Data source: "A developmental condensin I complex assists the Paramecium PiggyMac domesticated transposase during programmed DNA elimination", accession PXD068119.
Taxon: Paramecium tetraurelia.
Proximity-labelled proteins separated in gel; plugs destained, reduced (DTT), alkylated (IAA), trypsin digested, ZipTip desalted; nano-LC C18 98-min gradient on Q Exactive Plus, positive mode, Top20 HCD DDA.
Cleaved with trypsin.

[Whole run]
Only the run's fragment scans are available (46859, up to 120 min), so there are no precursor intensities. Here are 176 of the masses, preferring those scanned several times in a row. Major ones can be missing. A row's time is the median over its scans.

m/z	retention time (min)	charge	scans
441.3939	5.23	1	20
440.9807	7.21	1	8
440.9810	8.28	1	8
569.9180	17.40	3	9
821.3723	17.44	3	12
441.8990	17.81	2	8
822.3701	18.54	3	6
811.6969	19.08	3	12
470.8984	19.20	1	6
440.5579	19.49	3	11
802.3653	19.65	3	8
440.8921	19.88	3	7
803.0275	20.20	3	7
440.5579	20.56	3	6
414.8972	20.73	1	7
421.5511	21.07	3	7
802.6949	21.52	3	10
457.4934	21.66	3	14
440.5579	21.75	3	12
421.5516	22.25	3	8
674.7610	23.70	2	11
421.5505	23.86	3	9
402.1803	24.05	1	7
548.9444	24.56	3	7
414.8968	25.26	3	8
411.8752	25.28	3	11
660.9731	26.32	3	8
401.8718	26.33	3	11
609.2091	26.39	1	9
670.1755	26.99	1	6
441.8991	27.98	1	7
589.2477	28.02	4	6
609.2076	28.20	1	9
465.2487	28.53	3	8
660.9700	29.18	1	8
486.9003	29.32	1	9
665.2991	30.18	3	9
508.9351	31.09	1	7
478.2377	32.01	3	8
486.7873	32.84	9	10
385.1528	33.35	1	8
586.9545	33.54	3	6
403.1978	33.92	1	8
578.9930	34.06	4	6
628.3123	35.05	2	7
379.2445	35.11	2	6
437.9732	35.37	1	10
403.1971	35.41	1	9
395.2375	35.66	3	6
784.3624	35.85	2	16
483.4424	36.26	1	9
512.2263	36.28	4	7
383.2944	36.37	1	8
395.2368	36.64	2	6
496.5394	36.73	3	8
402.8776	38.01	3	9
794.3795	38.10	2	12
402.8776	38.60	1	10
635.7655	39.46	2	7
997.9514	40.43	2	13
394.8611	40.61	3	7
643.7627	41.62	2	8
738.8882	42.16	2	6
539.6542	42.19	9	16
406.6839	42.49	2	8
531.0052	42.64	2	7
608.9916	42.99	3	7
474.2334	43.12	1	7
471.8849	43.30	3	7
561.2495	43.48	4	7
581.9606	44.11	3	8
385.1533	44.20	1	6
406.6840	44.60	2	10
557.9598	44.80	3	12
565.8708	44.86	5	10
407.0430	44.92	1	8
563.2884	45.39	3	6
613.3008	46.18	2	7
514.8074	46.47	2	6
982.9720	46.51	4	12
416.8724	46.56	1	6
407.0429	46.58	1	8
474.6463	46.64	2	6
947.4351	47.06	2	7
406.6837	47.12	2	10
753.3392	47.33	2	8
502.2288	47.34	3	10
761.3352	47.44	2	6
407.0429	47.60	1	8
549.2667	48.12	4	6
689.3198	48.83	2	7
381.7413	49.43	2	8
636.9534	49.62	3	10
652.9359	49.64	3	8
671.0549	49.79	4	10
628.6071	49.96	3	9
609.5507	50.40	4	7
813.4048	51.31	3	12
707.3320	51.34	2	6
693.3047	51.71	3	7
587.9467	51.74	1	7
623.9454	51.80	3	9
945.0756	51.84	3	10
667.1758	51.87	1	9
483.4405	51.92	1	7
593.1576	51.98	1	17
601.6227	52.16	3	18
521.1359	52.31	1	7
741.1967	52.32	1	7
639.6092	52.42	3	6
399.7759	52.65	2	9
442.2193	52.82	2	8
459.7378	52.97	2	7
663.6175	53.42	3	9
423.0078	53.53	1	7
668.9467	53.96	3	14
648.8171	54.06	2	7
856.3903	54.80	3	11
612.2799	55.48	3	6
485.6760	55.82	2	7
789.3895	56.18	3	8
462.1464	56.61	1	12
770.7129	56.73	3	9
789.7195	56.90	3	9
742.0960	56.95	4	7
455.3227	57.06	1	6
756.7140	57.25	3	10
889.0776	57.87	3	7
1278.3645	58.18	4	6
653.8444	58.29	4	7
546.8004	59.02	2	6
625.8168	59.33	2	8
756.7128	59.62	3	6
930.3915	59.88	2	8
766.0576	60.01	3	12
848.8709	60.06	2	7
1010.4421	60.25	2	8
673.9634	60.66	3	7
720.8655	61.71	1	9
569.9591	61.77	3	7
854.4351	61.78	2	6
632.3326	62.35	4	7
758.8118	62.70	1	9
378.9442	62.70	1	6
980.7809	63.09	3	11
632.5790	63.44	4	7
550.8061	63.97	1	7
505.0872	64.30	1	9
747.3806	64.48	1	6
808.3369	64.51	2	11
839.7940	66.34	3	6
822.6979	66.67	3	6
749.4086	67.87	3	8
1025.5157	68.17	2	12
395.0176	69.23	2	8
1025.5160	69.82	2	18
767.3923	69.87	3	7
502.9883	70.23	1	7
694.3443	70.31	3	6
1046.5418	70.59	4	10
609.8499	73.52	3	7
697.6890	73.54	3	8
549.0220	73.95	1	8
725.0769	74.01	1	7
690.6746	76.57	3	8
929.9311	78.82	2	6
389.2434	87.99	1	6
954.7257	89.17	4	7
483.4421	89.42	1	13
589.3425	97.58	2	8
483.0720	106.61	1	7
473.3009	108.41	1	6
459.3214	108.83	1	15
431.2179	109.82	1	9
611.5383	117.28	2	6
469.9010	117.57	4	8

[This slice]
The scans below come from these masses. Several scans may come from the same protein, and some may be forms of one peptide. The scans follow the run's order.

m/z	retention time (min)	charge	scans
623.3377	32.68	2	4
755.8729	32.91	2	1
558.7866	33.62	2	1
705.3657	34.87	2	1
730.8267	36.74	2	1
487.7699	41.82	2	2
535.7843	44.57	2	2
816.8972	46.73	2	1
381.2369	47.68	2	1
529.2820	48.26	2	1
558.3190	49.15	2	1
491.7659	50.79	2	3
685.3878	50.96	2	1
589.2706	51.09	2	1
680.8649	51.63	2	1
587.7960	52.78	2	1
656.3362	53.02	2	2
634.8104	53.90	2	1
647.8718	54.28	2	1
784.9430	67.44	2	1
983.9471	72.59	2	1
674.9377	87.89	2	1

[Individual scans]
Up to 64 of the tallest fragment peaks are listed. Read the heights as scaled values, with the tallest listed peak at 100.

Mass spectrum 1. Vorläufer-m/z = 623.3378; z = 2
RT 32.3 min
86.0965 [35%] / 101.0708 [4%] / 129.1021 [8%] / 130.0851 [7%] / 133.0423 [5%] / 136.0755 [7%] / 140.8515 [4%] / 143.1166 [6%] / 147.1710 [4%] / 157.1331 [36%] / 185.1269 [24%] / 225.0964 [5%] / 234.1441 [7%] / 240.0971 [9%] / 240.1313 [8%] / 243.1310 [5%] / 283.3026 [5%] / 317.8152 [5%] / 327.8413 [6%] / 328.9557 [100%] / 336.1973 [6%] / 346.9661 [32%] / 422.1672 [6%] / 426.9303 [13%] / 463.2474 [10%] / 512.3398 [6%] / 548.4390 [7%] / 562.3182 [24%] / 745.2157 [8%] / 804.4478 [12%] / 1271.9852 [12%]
Peak labels:
- y2, 234.14
- y4, 463.25
- y5, 562.32
- y7, 804.45
- b2, 185.13
- y1-H2O, 129.10
- y1-NH3, 130.09
- a2, 157.13
- imm. L/I, 86.10
- imm. Q, 101.07
Suggested sequence: ALEQEIVTQSK [high]
Protein: EF-hand domain-containing protein (GSPATT00020938001, A0DW68)

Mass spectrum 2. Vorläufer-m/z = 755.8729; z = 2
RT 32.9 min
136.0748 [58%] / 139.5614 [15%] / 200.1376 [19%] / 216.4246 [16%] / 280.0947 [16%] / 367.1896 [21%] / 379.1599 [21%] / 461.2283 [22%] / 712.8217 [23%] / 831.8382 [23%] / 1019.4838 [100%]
Peak labels:
- y4, 461.23
- y9, 1019.48
- b3, 379.16
- y2-H2O, 200.14
- imm. Y, 136.07
Suggested sequence: YTNITQSEINEAK [fairly high]
Protein: NADH dehydrogenase [ubiquinone] 1 beta subcomplex subunit 7 (GSPATT00012123001, A0D0K4)

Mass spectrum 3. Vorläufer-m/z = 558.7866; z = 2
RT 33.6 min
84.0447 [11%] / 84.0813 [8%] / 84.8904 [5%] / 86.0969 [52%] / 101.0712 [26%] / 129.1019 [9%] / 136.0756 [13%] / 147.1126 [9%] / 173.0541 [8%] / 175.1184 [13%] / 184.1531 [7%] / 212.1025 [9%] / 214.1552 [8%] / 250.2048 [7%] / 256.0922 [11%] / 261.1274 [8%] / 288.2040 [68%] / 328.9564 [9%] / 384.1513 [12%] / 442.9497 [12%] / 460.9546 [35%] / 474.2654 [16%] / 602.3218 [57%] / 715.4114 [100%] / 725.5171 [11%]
Peak labels:
- y1, 175.12
- y2, 288.20
- y4, 474.27
- y5, 602.32
- y6, 715.41
- b2, 173.05
- b3-H2O, 256.09
- b4-H2O, 384.15
- imm. Q-NH3, 84.04
- imm. L/I, 86.10
- imm. Q, 101.07
Suggested sequence: DGTQLQADIR [high]
Protein: Aminomethyltransferase (GSPATT00023186001, A0E3Z6)

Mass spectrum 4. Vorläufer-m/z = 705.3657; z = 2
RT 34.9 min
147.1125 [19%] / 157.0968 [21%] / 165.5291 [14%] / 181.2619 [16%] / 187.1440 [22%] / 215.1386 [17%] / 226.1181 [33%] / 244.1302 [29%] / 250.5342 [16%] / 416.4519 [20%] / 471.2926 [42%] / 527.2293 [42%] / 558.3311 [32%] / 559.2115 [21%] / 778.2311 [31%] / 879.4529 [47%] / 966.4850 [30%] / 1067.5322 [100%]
Peak labels:
- y1, 147.11
- y4, 471.29
- y5, 558.33
- y8, 879.45
- y9, 966.49
- y10, 1067.53
- b2, 157.10
- b3, 244.13
- b3-H2O, 226.12
Suggested sequence: VGSVTSGTYSPNLK [high]
Protein: Aminomethyltransferase (GSPATT00023186001, A0E3Z6)

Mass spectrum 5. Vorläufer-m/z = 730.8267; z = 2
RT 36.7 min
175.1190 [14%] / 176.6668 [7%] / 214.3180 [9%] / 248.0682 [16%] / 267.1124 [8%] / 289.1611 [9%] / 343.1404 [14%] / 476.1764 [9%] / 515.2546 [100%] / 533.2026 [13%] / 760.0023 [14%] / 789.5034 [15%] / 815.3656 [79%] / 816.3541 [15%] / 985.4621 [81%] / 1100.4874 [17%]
Peak labels:
- y1, 175.12
- y2, 289.16
- y4, 515.25
- y7, 815.37
- y9, 985.46
- y10, 1100.49
- b2, 248.07
- b4, 476.18
- b5, 533.20
- b3-H2O, 343.14
Suggested sequence: C[Carbamidomethyl]SLDGLGQDPENR [high]
Protein: Calponin-homology (CH) domain-containing protein (GSPATT00019178001, A0DPM9)

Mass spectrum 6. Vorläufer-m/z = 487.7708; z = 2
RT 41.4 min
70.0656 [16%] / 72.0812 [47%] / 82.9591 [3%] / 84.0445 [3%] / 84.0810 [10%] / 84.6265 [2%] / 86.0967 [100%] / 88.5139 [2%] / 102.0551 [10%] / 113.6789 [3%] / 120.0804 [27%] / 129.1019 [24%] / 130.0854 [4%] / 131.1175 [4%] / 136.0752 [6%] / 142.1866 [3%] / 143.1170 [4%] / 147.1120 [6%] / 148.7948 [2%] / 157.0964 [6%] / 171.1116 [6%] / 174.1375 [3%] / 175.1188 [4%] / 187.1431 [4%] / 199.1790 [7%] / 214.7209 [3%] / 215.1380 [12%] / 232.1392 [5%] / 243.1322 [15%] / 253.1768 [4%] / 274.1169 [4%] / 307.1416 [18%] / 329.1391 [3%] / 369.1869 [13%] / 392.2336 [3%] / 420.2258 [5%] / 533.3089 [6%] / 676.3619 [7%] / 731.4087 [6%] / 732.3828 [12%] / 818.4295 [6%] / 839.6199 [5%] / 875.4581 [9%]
Peak labels:
- y1, 147.11
- y2, 307.14
- y3, 420.23
- y4, 533.31
- y8, 875.46
- b2, 157.10
- y1-NH3, 130.09
- a2, 129.10
- int GI-CO, 143.12
- int GI, 171.11
- imm. V, 72.08
- imm. K-NH3, 84.08
- imm. L/I, 86.10
Suggested sequence: VGDGILLC[Carbamidomethyl]K [high]
Protein: Calponin-homology (CH) domain-containing protein (GSPATT00019178001, A0DPM9)

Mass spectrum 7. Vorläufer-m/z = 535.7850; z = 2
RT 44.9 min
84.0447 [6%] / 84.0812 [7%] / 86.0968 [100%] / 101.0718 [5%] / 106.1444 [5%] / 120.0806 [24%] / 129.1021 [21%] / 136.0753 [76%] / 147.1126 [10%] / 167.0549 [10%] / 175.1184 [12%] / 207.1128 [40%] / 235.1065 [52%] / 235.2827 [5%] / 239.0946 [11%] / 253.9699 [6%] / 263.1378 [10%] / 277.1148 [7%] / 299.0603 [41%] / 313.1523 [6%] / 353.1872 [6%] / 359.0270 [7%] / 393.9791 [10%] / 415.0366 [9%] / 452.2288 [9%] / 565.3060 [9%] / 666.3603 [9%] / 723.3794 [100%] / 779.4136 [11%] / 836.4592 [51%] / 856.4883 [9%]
Peak labels:
- y1, 175.12
- y3, 452.23
- y4, 565.31
- y5, 666.36
- y6, 723.38
- y7, 836.46
- b2, 235.11
- y6-H2O^2, 353.19
- a2, 207.11
- imm. L/I, 86.10
- imm. Y, 136.08
Suggested sequence: YAIGTLNYR [high]
Protein: WDHD1/CFT4 second beta-propeller domain-containing protein (GSPATT00036417001, A0CA21)

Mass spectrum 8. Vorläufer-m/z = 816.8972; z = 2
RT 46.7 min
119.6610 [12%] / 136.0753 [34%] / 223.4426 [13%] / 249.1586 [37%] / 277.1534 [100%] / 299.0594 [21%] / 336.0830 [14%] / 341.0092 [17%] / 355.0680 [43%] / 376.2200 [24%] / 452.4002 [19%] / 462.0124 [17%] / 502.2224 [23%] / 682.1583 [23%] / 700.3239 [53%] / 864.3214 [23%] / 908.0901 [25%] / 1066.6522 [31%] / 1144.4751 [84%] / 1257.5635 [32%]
Peak labels:
- y4, 502.22
- y6, 700.32
- y10, 1144.48
- y11, 1257.56
- b2, 277.15
- b3, 376.22
- a2, 249.16
- imm. Y, 136.08
Suggested sequence: YLVIDNTNPTPDDR [fairly high]
Protein: Uncharacterized protein (GSPATT00025721001, A0EDL1)

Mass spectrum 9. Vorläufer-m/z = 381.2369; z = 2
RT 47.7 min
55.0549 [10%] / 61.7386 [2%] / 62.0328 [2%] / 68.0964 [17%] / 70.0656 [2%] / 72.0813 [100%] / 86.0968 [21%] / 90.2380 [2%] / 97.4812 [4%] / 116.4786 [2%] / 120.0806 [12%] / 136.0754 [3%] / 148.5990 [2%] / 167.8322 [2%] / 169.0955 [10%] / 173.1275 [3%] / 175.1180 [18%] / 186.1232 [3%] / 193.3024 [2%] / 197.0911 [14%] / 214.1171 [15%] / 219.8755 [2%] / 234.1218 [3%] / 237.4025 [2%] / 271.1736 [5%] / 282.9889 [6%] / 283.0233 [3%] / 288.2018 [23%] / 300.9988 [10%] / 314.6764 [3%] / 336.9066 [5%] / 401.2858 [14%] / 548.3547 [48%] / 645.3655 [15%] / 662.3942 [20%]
Peak labels:
- y1, 175.12
- y2, 288.20
- y3, 401.29
- y4, 548.35
- b3, 214.12
- y2-NH3, 271.17
- a3, 186.12
- imm. V, 72.08
- imm. L/I, 86.10
- imm. F, 120.08
Suggested sequence: GGVFILR [fairly high]
Protein: CHAT domain-containing protein (GSPATT00025061001, A0EAL0)

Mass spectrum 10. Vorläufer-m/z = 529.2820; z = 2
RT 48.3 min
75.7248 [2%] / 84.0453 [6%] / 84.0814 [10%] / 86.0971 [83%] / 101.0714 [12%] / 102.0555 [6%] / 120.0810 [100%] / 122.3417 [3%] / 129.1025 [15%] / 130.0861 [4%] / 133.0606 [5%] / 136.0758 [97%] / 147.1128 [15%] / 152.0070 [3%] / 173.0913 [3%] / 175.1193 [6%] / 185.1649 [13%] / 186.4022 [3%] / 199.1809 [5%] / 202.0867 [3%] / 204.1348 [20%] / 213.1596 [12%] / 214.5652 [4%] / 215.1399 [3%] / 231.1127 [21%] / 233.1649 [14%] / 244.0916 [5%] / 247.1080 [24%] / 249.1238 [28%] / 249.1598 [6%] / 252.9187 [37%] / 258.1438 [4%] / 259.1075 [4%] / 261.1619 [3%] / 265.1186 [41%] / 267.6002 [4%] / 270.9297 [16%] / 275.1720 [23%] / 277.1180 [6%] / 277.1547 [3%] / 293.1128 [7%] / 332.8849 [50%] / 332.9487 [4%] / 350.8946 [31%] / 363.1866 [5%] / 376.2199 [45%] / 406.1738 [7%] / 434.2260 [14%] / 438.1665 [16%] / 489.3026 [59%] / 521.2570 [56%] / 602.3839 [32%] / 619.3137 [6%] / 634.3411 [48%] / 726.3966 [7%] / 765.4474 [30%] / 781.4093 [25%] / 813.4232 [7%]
Peak labels:
- y1, 147.11
- y2, 204.13
- y3, 275.17
- y4, 376.22
- y5, 489.30
- y6, 602.38
- y7, 765.45
- b2, 293.11
- y1-H2O, 129.10
- y1-NH3, 130.09
- y3-NH3, 258.14
- b3-H2O, 438.17
- a1, 102.06
- a2, 265.12
- int TA, 173.09
- int LT, 215.14
- int YL-CO, 249.16
- int YL, 277.15
- imm. E-H2O, 84.05
- imm. K-NH3, 84.08
- imm. L/I, 86.10
- imm. Y, 136.08
Suggested sequence: EYYLLTAGK [high]
Protein: Uncharacterized protein (GSPATT00035614001, A0C6R8)
Apparently also in the isolation window: EFFLSASEK (2+, m/z 529.26): b2 277.12, y3 363.19, y4 434.23, y5 521.26, y6 634.34, y7 781.41

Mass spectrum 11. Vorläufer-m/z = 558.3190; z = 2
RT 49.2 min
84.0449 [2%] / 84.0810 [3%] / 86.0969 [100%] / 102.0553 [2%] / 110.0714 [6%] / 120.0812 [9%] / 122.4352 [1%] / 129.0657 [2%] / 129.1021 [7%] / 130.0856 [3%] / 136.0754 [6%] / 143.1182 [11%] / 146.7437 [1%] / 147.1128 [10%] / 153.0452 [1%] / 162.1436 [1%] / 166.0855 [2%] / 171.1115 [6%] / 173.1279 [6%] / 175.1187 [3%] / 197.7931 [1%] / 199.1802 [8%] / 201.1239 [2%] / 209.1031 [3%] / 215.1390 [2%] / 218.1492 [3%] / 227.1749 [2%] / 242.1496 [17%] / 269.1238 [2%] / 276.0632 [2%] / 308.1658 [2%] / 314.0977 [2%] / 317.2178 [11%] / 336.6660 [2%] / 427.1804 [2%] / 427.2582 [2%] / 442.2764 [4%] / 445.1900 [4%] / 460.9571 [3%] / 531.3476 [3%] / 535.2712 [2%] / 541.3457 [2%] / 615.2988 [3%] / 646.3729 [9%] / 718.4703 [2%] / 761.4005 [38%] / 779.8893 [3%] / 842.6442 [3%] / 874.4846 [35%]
Peak labels:
- y1, 147.11
- y2, 218.15
- y3, 317.22
- y5, 531.35
- y6, 646.37
- y7, 761.40
- y8, 874.48
- b2, 129.07
- b3, 242.15
- y1-H2O, 129.10
- y1-NH3, 130.09
- y2-NH3, 201.12
- int GI-CO, 143.12
- int GI, 171.11
- int II-CO, 199.18
- int TI, 215.14
- int II, 227.17
- int IDDT, 445.19
- imm. K-NH3, 84.08
- imm. L/I, 86.10
Suggested sequence: AGIIDDTIVAK [high]
Protein: Aminomethyltransferase (GSPATT00023186001, A0E3Z6)

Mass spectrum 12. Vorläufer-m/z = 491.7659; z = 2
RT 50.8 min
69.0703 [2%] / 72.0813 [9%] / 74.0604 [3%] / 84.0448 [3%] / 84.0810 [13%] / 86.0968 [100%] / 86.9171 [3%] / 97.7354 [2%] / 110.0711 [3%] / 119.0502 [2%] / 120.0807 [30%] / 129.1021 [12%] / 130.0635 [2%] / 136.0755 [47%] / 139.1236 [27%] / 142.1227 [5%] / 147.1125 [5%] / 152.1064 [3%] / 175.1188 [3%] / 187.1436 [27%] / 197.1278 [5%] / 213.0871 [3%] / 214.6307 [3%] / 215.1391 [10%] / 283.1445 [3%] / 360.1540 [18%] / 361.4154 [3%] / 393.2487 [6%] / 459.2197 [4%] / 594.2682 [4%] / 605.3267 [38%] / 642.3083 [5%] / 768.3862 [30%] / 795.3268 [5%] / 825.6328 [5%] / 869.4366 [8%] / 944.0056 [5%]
Peak labels:
- y1, 147.11
- y3, 393.25
- y5, 605.33
- y6, 768.39
- y7, 869.44
- b2, 215.14
- y1-H2O, 129.10
- b2-H2O, 197.13
- a2, 187.14
- int PD, 213.09
- int PDF, 360.15
- int PDFV, 459.22
- imm. V, 72.08
- imm. T, 74.06
- imm. K-NH3, 84.08
- imm. L/I, 86.10
- imm. F, 120.08
- imm. Y, 136.08
Suggested sequence: ITYPDFVK [fairly high]
Protein: EF-hand domain-containing protein (GSPATT00020938001, A0DW68)

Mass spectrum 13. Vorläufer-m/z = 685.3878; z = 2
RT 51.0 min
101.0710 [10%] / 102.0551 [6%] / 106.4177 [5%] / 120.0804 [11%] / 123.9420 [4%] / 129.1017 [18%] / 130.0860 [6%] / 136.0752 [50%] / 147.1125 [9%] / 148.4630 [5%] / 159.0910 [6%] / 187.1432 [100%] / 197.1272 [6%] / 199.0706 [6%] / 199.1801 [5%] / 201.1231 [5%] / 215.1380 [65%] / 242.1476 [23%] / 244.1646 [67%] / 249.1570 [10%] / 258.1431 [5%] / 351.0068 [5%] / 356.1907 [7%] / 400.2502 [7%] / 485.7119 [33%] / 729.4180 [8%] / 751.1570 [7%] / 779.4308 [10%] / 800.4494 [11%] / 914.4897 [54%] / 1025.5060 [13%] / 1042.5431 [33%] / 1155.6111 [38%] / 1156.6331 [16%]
Peak labels:
- y1, 147.11
- y2, 244.16
- y4, 400.25
- y7, 729.42
- y8, 800.45
- y9, 914.49
- y10, 1042.54
- b2, 215.14
- y1-H2O, 129.10
- y1-NH3, 130.09
- b2-H2O, 197.13
- a2, 187.14
- int SI, 201.12
- int IQ, 242.15
- int SIG, 258.14
- int IQN, 356.19
- imm. Q, 101.07
- imm. E, 102.06
Suggested sequence: TIIQNAESIGVPK [high]
Protein: Calponin-homology (CH) domain-containing protein (GSPATT00019178001, A0DPM9)

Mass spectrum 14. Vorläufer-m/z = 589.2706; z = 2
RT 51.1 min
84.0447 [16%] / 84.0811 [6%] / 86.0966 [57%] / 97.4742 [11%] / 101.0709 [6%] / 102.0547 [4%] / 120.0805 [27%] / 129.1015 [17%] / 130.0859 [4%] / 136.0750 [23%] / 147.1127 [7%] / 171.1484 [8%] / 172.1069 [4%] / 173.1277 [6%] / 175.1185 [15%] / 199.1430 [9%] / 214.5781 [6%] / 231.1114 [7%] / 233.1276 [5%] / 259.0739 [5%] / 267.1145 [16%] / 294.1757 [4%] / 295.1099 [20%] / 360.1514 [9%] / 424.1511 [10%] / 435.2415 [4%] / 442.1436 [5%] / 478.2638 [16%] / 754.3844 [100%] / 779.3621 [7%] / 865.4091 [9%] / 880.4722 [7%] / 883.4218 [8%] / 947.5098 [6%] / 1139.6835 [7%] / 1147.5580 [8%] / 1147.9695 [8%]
Peak labels:
- y1, 175.12
- y6, 754.38
- y7, 883.42
- b2, 295.11
- b3, 424.15
- y7-H2O, 865.41
- b2-CH4SO, 231.11
- b3-CH4SO, 360.15
- a2, 267.11
- imm. E-H2O, 84.04
- imm. E, 102.05
- imm. F, 120.08
- imm. Y, 136.08
Suggested sequence: M[Oxidation]FEPYTAFR [fairly high]
Protein: EF-hand domain-containing protein (GSPATT00020938001, A0DW68)

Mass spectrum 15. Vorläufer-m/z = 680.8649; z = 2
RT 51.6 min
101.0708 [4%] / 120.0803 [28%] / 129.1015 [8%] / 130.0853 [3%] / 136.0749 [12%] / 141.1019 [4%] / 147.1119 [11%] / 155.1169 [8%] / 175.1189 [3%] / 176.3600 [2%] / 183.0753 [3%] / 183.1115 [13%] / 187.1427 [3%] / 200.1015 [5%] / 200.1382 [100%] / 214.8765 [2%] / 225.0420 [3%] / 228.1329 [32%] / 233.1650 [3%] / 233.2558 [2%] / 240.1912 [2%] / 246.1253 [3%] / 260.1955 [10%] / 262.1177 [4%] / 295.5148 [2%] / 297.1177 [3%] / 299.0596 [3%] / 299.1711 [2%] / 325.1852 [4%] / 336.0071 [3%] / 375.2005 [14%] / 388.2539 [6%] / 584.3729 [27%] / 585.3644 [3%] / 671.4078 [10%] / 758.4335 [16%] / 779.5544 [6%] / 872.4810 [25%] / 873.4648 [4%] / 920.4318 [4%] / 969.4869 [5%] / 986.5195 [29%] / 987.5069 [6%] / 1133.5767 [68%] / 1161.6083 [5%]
Peak labels:
- y1, 147.11
- y2, 260.20
- y3, 388.25
- y5, 584.37
- y6, 671.41
- y7, 758.43
- y8, 872.48
- y9, 986.52
- b2, 228.13
- b3, 375.20
- y1-H2O, 129.10
- y1-NH3, 130.09
- y9-NH3, 969.49
- a2, 200.14
- int FN, 262.12
- int PVQ, 325.19
- imm. Q, 101.07
- imm. F, 120.08
Suggested sequence: NIFNNSSPVQLK [high]
Protein: GOLD domain-containing protein (GSPATT00032076001, A0BTH7)

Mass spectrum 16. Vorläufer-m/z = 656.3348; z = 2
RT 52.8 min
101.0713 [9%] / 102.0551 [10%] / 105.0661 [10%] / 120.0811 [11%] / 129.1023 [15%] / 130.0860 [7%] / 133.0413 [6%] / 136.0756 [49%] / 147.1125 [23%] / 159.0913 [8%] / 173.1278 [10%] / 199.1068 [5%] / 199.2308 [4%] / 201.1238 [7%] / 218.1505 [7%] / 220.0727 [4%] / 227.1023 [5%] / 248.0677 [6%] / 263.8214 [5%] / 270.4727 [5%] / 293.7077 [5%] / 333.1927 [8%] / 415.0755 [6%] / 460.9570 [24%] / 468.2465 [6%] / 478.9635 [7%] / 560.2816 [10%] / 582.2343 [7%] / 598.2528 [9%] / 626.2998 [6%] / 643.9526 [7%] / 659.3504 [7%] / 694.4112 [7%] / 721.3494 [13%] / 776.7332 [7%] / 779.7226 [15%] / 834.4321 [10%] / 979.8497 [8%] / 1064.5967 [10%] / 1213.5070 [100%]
Peak labels:
- y1, 147.11
- y2, 218.15
- y4, 468.25
- y6, 694.41
- y9, 1064.60
- b2, 248.07
- y1-H2O, 129.10
- y1-NH3, 130.09
- y2-NH3, 201.12
- a2, 220.07
- imm. Q, 101.07
- imm. E, 102.06
- imm. C(cam), 133.04
- imm. Y, 136.08
Suggested sequence: SC[Carbamidomethyl]QELLLSYAK [high]
Protein: Uncharacterized protein (GSPATT00022492001, A0E204)

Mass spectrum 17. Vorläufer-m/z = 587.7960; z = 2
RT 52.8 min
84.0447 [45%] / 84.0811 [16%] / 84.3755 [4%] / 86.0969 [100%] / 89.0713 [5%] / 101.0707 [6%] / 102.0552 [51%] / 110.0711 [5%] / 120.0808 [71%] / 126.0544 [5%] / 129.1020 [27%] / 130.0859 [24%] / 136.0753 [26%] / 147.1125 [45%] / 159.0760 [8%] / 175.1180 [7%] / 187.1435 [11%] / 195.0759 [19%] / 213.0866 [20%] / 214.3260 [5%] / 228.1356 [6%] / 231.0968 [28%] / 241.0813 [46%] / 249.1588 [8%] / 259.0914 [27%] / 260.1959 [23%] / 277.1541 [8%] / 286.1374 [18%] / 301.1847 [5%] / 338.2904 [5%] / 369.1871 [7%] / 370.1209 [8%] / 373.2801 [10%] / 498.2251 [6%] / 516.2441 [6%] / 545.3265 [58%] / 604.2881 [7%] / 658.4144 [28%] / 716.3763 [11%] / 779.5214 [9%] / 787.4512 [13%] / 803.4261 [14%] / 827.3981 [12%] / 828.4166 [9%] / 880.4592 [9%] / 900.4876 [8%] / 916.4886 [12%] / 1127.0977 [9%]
Peak labels:
- y1, 147.11
- y2, 260.20
- y3, 373.28
- y5, 545.33
- y6, 658.41
- y7, 787.45
- y8, 916.49
- b2, 259.09
- y1-H2O, 129.10
- y1-NH3, 130.09
- b2-H2O, 241.08
- b3-H2O, 370.12
- a1, 102.06
- a2, 231.10
- int IGD, 286.14
- imm. E-H2O, 84.04
- imm. K-NH3, 84.08
- imm. L/I, 86.10
Suggested sequence: EEEEIGDILK [high]
Protein: Calponin-homology (CH) domain-containing protein (GSPATT00019178001, A0DPM9)

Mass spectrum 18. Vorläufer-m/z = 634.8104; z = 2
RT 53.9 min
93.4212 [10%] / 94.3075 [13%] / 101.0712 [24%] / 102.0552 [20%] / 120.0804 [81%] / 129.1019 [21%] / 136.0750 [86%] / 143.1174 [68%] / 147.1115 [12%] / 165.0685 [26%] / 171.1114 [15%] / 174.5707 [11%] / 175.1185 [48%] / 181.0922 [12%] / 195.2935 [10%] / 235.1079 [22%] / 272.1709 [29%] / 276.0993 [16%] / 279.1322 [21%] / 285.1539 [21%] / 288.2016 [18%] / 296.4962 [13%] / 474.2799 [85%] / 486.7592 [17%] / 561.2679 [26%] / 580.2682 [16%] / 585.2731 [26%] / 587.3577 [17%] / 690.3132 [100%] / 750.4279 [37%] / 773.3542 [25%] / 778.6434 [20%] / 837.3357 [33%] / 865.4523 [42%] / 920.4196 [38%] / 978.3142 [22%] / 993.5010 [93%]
Peak labels:
- y1, 175.12
- y2, 288.20
- y3, 474.28
- y4, 587.36
- y5, 750.43
- y6, 865.45
- y7, 993.50
- b2, 276.10
- imm. Q, 101.07
- imm. Y, 136.08
Suggested sequence: M[Oxidation]QQDYIWIR [high]
Protein: Uncharacterized protein (GSPATT00035614001, A0C6R8)

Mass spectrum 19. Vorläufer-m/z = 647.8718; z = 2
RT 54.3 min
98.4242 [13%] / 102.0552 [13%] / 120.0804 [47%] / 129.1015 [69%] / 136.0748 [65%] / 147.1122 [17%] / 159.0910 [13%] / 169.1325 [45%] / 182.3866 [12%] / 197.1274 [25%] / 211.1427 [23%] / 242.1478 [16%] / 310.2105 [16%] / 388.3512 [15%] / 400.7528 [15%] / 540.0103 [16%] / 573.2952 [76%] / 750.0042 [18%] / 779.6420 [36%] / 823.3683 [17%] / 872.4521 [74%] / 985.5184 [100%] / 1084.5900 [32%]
Peak labels:
- y1, 147.11
- y5, 573.30
- y8, 872.45
- y9, 985.52
- y10, 1084.59
- b2, 211.14
- b3, 310.21
- y1-H2O, 129.10
- int PV-CO, 169.13
- int PV, 197.13
Suggested sequence: LPVLDIAPNSQK [fairly high]
Protein: Transmembrane protein (GSPATT00030253001, A0BM52)

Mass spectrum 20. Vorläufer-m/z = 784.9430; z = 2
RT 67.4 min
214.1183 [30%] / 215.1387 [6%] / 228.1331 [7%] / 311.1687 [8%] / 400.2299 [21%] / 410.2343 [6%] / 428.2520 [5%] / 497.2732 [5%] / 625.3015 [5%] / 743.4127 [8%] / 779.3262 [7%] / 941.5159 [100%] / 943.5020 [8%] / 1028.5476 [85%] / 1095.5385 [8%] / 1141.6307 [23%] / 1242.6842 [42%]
Peak labels:
- y3, 400.23
- y6, 743.41
- y8, 941.52
- y9, 1028.55
- y10, 1141.63
- y11, 1242.68
- b2, 214.12
- b4, 428.25
- b4-H2O, 410.23
- int IT, 215.14
- int NI, 228.13
Suggested sequence: VNITLSPTPFVPQR [high]
Protein: Aminomethyltransferase (GSPATT00023186001, A0E3Z6)

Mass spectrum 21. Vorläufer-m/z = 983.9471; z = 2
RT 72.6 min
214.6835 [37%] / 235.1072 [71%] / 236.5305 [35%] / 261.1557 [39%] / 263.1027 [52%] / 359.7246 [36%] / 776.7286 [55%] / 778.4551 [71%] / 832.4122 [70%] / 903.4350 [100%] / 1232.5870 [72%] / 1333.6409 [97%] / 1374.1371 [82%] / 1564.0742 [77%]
Peak labels:
- y2, 261.16
- y7, 832.41
- y8, 903.44
- y11, 1232.59
- y12, 1333.64
- b2, 263.10
- a2, 235.11
Suggested sequence: DFENQTESLADLDDLNK [fairly high]
Protein: GOLD domain-containing protein (GSPATT00032076001, A0BTH7)

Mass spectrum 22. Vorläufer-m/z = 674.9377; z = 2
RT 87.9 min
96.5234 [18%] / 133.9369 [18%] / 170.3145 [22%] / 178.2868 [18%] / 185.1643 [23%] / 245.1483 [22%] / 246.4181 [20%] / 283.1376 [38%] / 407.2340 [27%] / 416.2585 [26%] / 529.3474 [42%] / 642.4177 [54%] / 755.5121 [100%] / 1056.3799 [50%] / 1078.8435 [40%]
Peak labels:
- y4, 416.26
- y5, 529.35
- y6, 642.42
- y7, 755.51
- a2, 185.16
- int PGQ, 283.14
Suggested sequence: IVPGQVLILLAGR [fairly high]
Protein: 60S ribosomal protein L6 (GSPATT00009655001, A0CRC3)

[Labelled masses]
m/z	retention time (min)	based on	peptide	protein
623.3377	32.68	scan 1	ALEQEIVTQSK	EF-hand domain-containing protein (A0DW68)
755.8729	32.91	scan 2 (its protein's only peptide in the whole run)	YTNITQSEINEAK	NADH dehydrogenase [ubiquinone] 1 beta subcomplex subunit 7 (A0D0K4) (rests on one peptide)
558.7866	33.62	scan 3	DGTQLQADIR	Aminomethyltransferase (A0E3Z6)
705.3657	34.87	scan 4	VGSVTSGTYSPNLK	Aminomethyltransferase (A0E3Z6)
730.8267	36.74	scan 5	C[Carbamidomethyl]SLDGLGQDPENR	Calponin-homology (CH) domain-containing protein (A0DPM9)
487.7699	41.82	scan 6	VGDGILLC[Carbamidomethyl]K	Calponin-homology (CH) domain-containing protein (A0DPM9)
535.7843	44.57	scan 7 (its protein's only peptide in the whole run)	YAIGTLNYR	WDHD1/CFT4 second beta-propeller domain-containing protein (A0CA21) (rests on one peptide)
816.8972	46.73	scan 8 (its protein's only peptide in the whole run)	YLVIDNTNPTPDDR	Uncharacterized protein (A0EDL1) (rests on one peptide)
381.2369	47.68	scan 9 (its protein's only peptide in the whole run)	GGVFILR	CHAT domain-containing protein (A0EAL0) (rests on one peptide)
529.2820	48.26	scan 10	EYYLLTAGK	Uncharacterized protein (A0C6R8)
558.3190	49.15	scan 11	AGIIDDTIVAK	Aminomethyltransferase (A0E3Z6)
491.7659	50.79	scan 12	ITYPDFVK	EF-hand domain-containing protein (A0DW68)
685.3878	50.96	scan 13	TIIQNAESIGVPK	Calponin-homology (CH) domain-containing protein (A0DPM9)
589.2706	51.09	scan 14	M[Oxidation]FEPYTAFR	EF-hand domain-containing protein (A0DW68)
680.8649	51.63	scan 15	NIFNNSSPVQLK	GOLD domain-containing protein (A0BTH7)
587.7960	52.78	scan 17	EEEEIGDILK	Calponin-homology (CH) domain-containing protein (A0DPM9)
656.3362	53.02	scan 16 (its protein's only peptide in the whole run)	SC[Carbamidomethyl]QELLLSYAK	Uncharacterized protein (A0E204) (rests on one peptide)
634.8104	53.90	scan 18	M[Oxidation]QQDYIWIR	Uncharacterized protein (A0C6R8)
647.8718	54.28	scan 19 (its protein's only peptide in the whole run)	LPVLDIAPNSQK	Transmembrane protein (A0BM52) (rests on one peptide)
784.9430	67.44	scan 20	VNITLSPTPFVPQR	Aminomethyltransferase (A0E3Z6)
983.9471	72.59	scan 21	DFENQTESLADLDDLNK	GOLD domain-containing protein (A0BTH7)
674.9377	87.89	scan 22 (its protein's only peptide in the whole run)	IVPGQVLILLAGR	60S ribosomal protein L6 (A0CRC3) (rests on one peptide)

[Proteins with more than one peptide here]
- Scans 1, 12 and 14: 3 peptides of EF-hand domain-containing protein (GSPATT00020938001, A0DW68). These scans cover residues 37-45, 91-98 and 514-524 of its 538 residues.
- Scans 3, 4, 11 and 20: 4 peptides of Aminomethyltransferase (GSPATT00023186001, A0E3Z6). These scans cover residues 112-122, 334-347, 362-371 and 375-388 of its 395 residues.
- Scans 5, 6, 13 and 17: 4 peptides of Calponin-homology (CH) domain-containing protein (GSPATT00019178001, A0DPM9). These scans cover residues 61-69, 159-168, 217-229 and 232-244 of its 523 residues.
- Scans 10 and 18: 2 peptides of Uncharacterized protein (GSPATT00035614001, A0C6R8). These scans cover residues 8-16 and 135-143 of its 204 residues.
- Scans 15 and 21: 2 peptides of GOLD domain-containing protein (GSPATT00032076001, A0BTH7). These scans cover residues 143-159 and 167-178 of its 436 residues.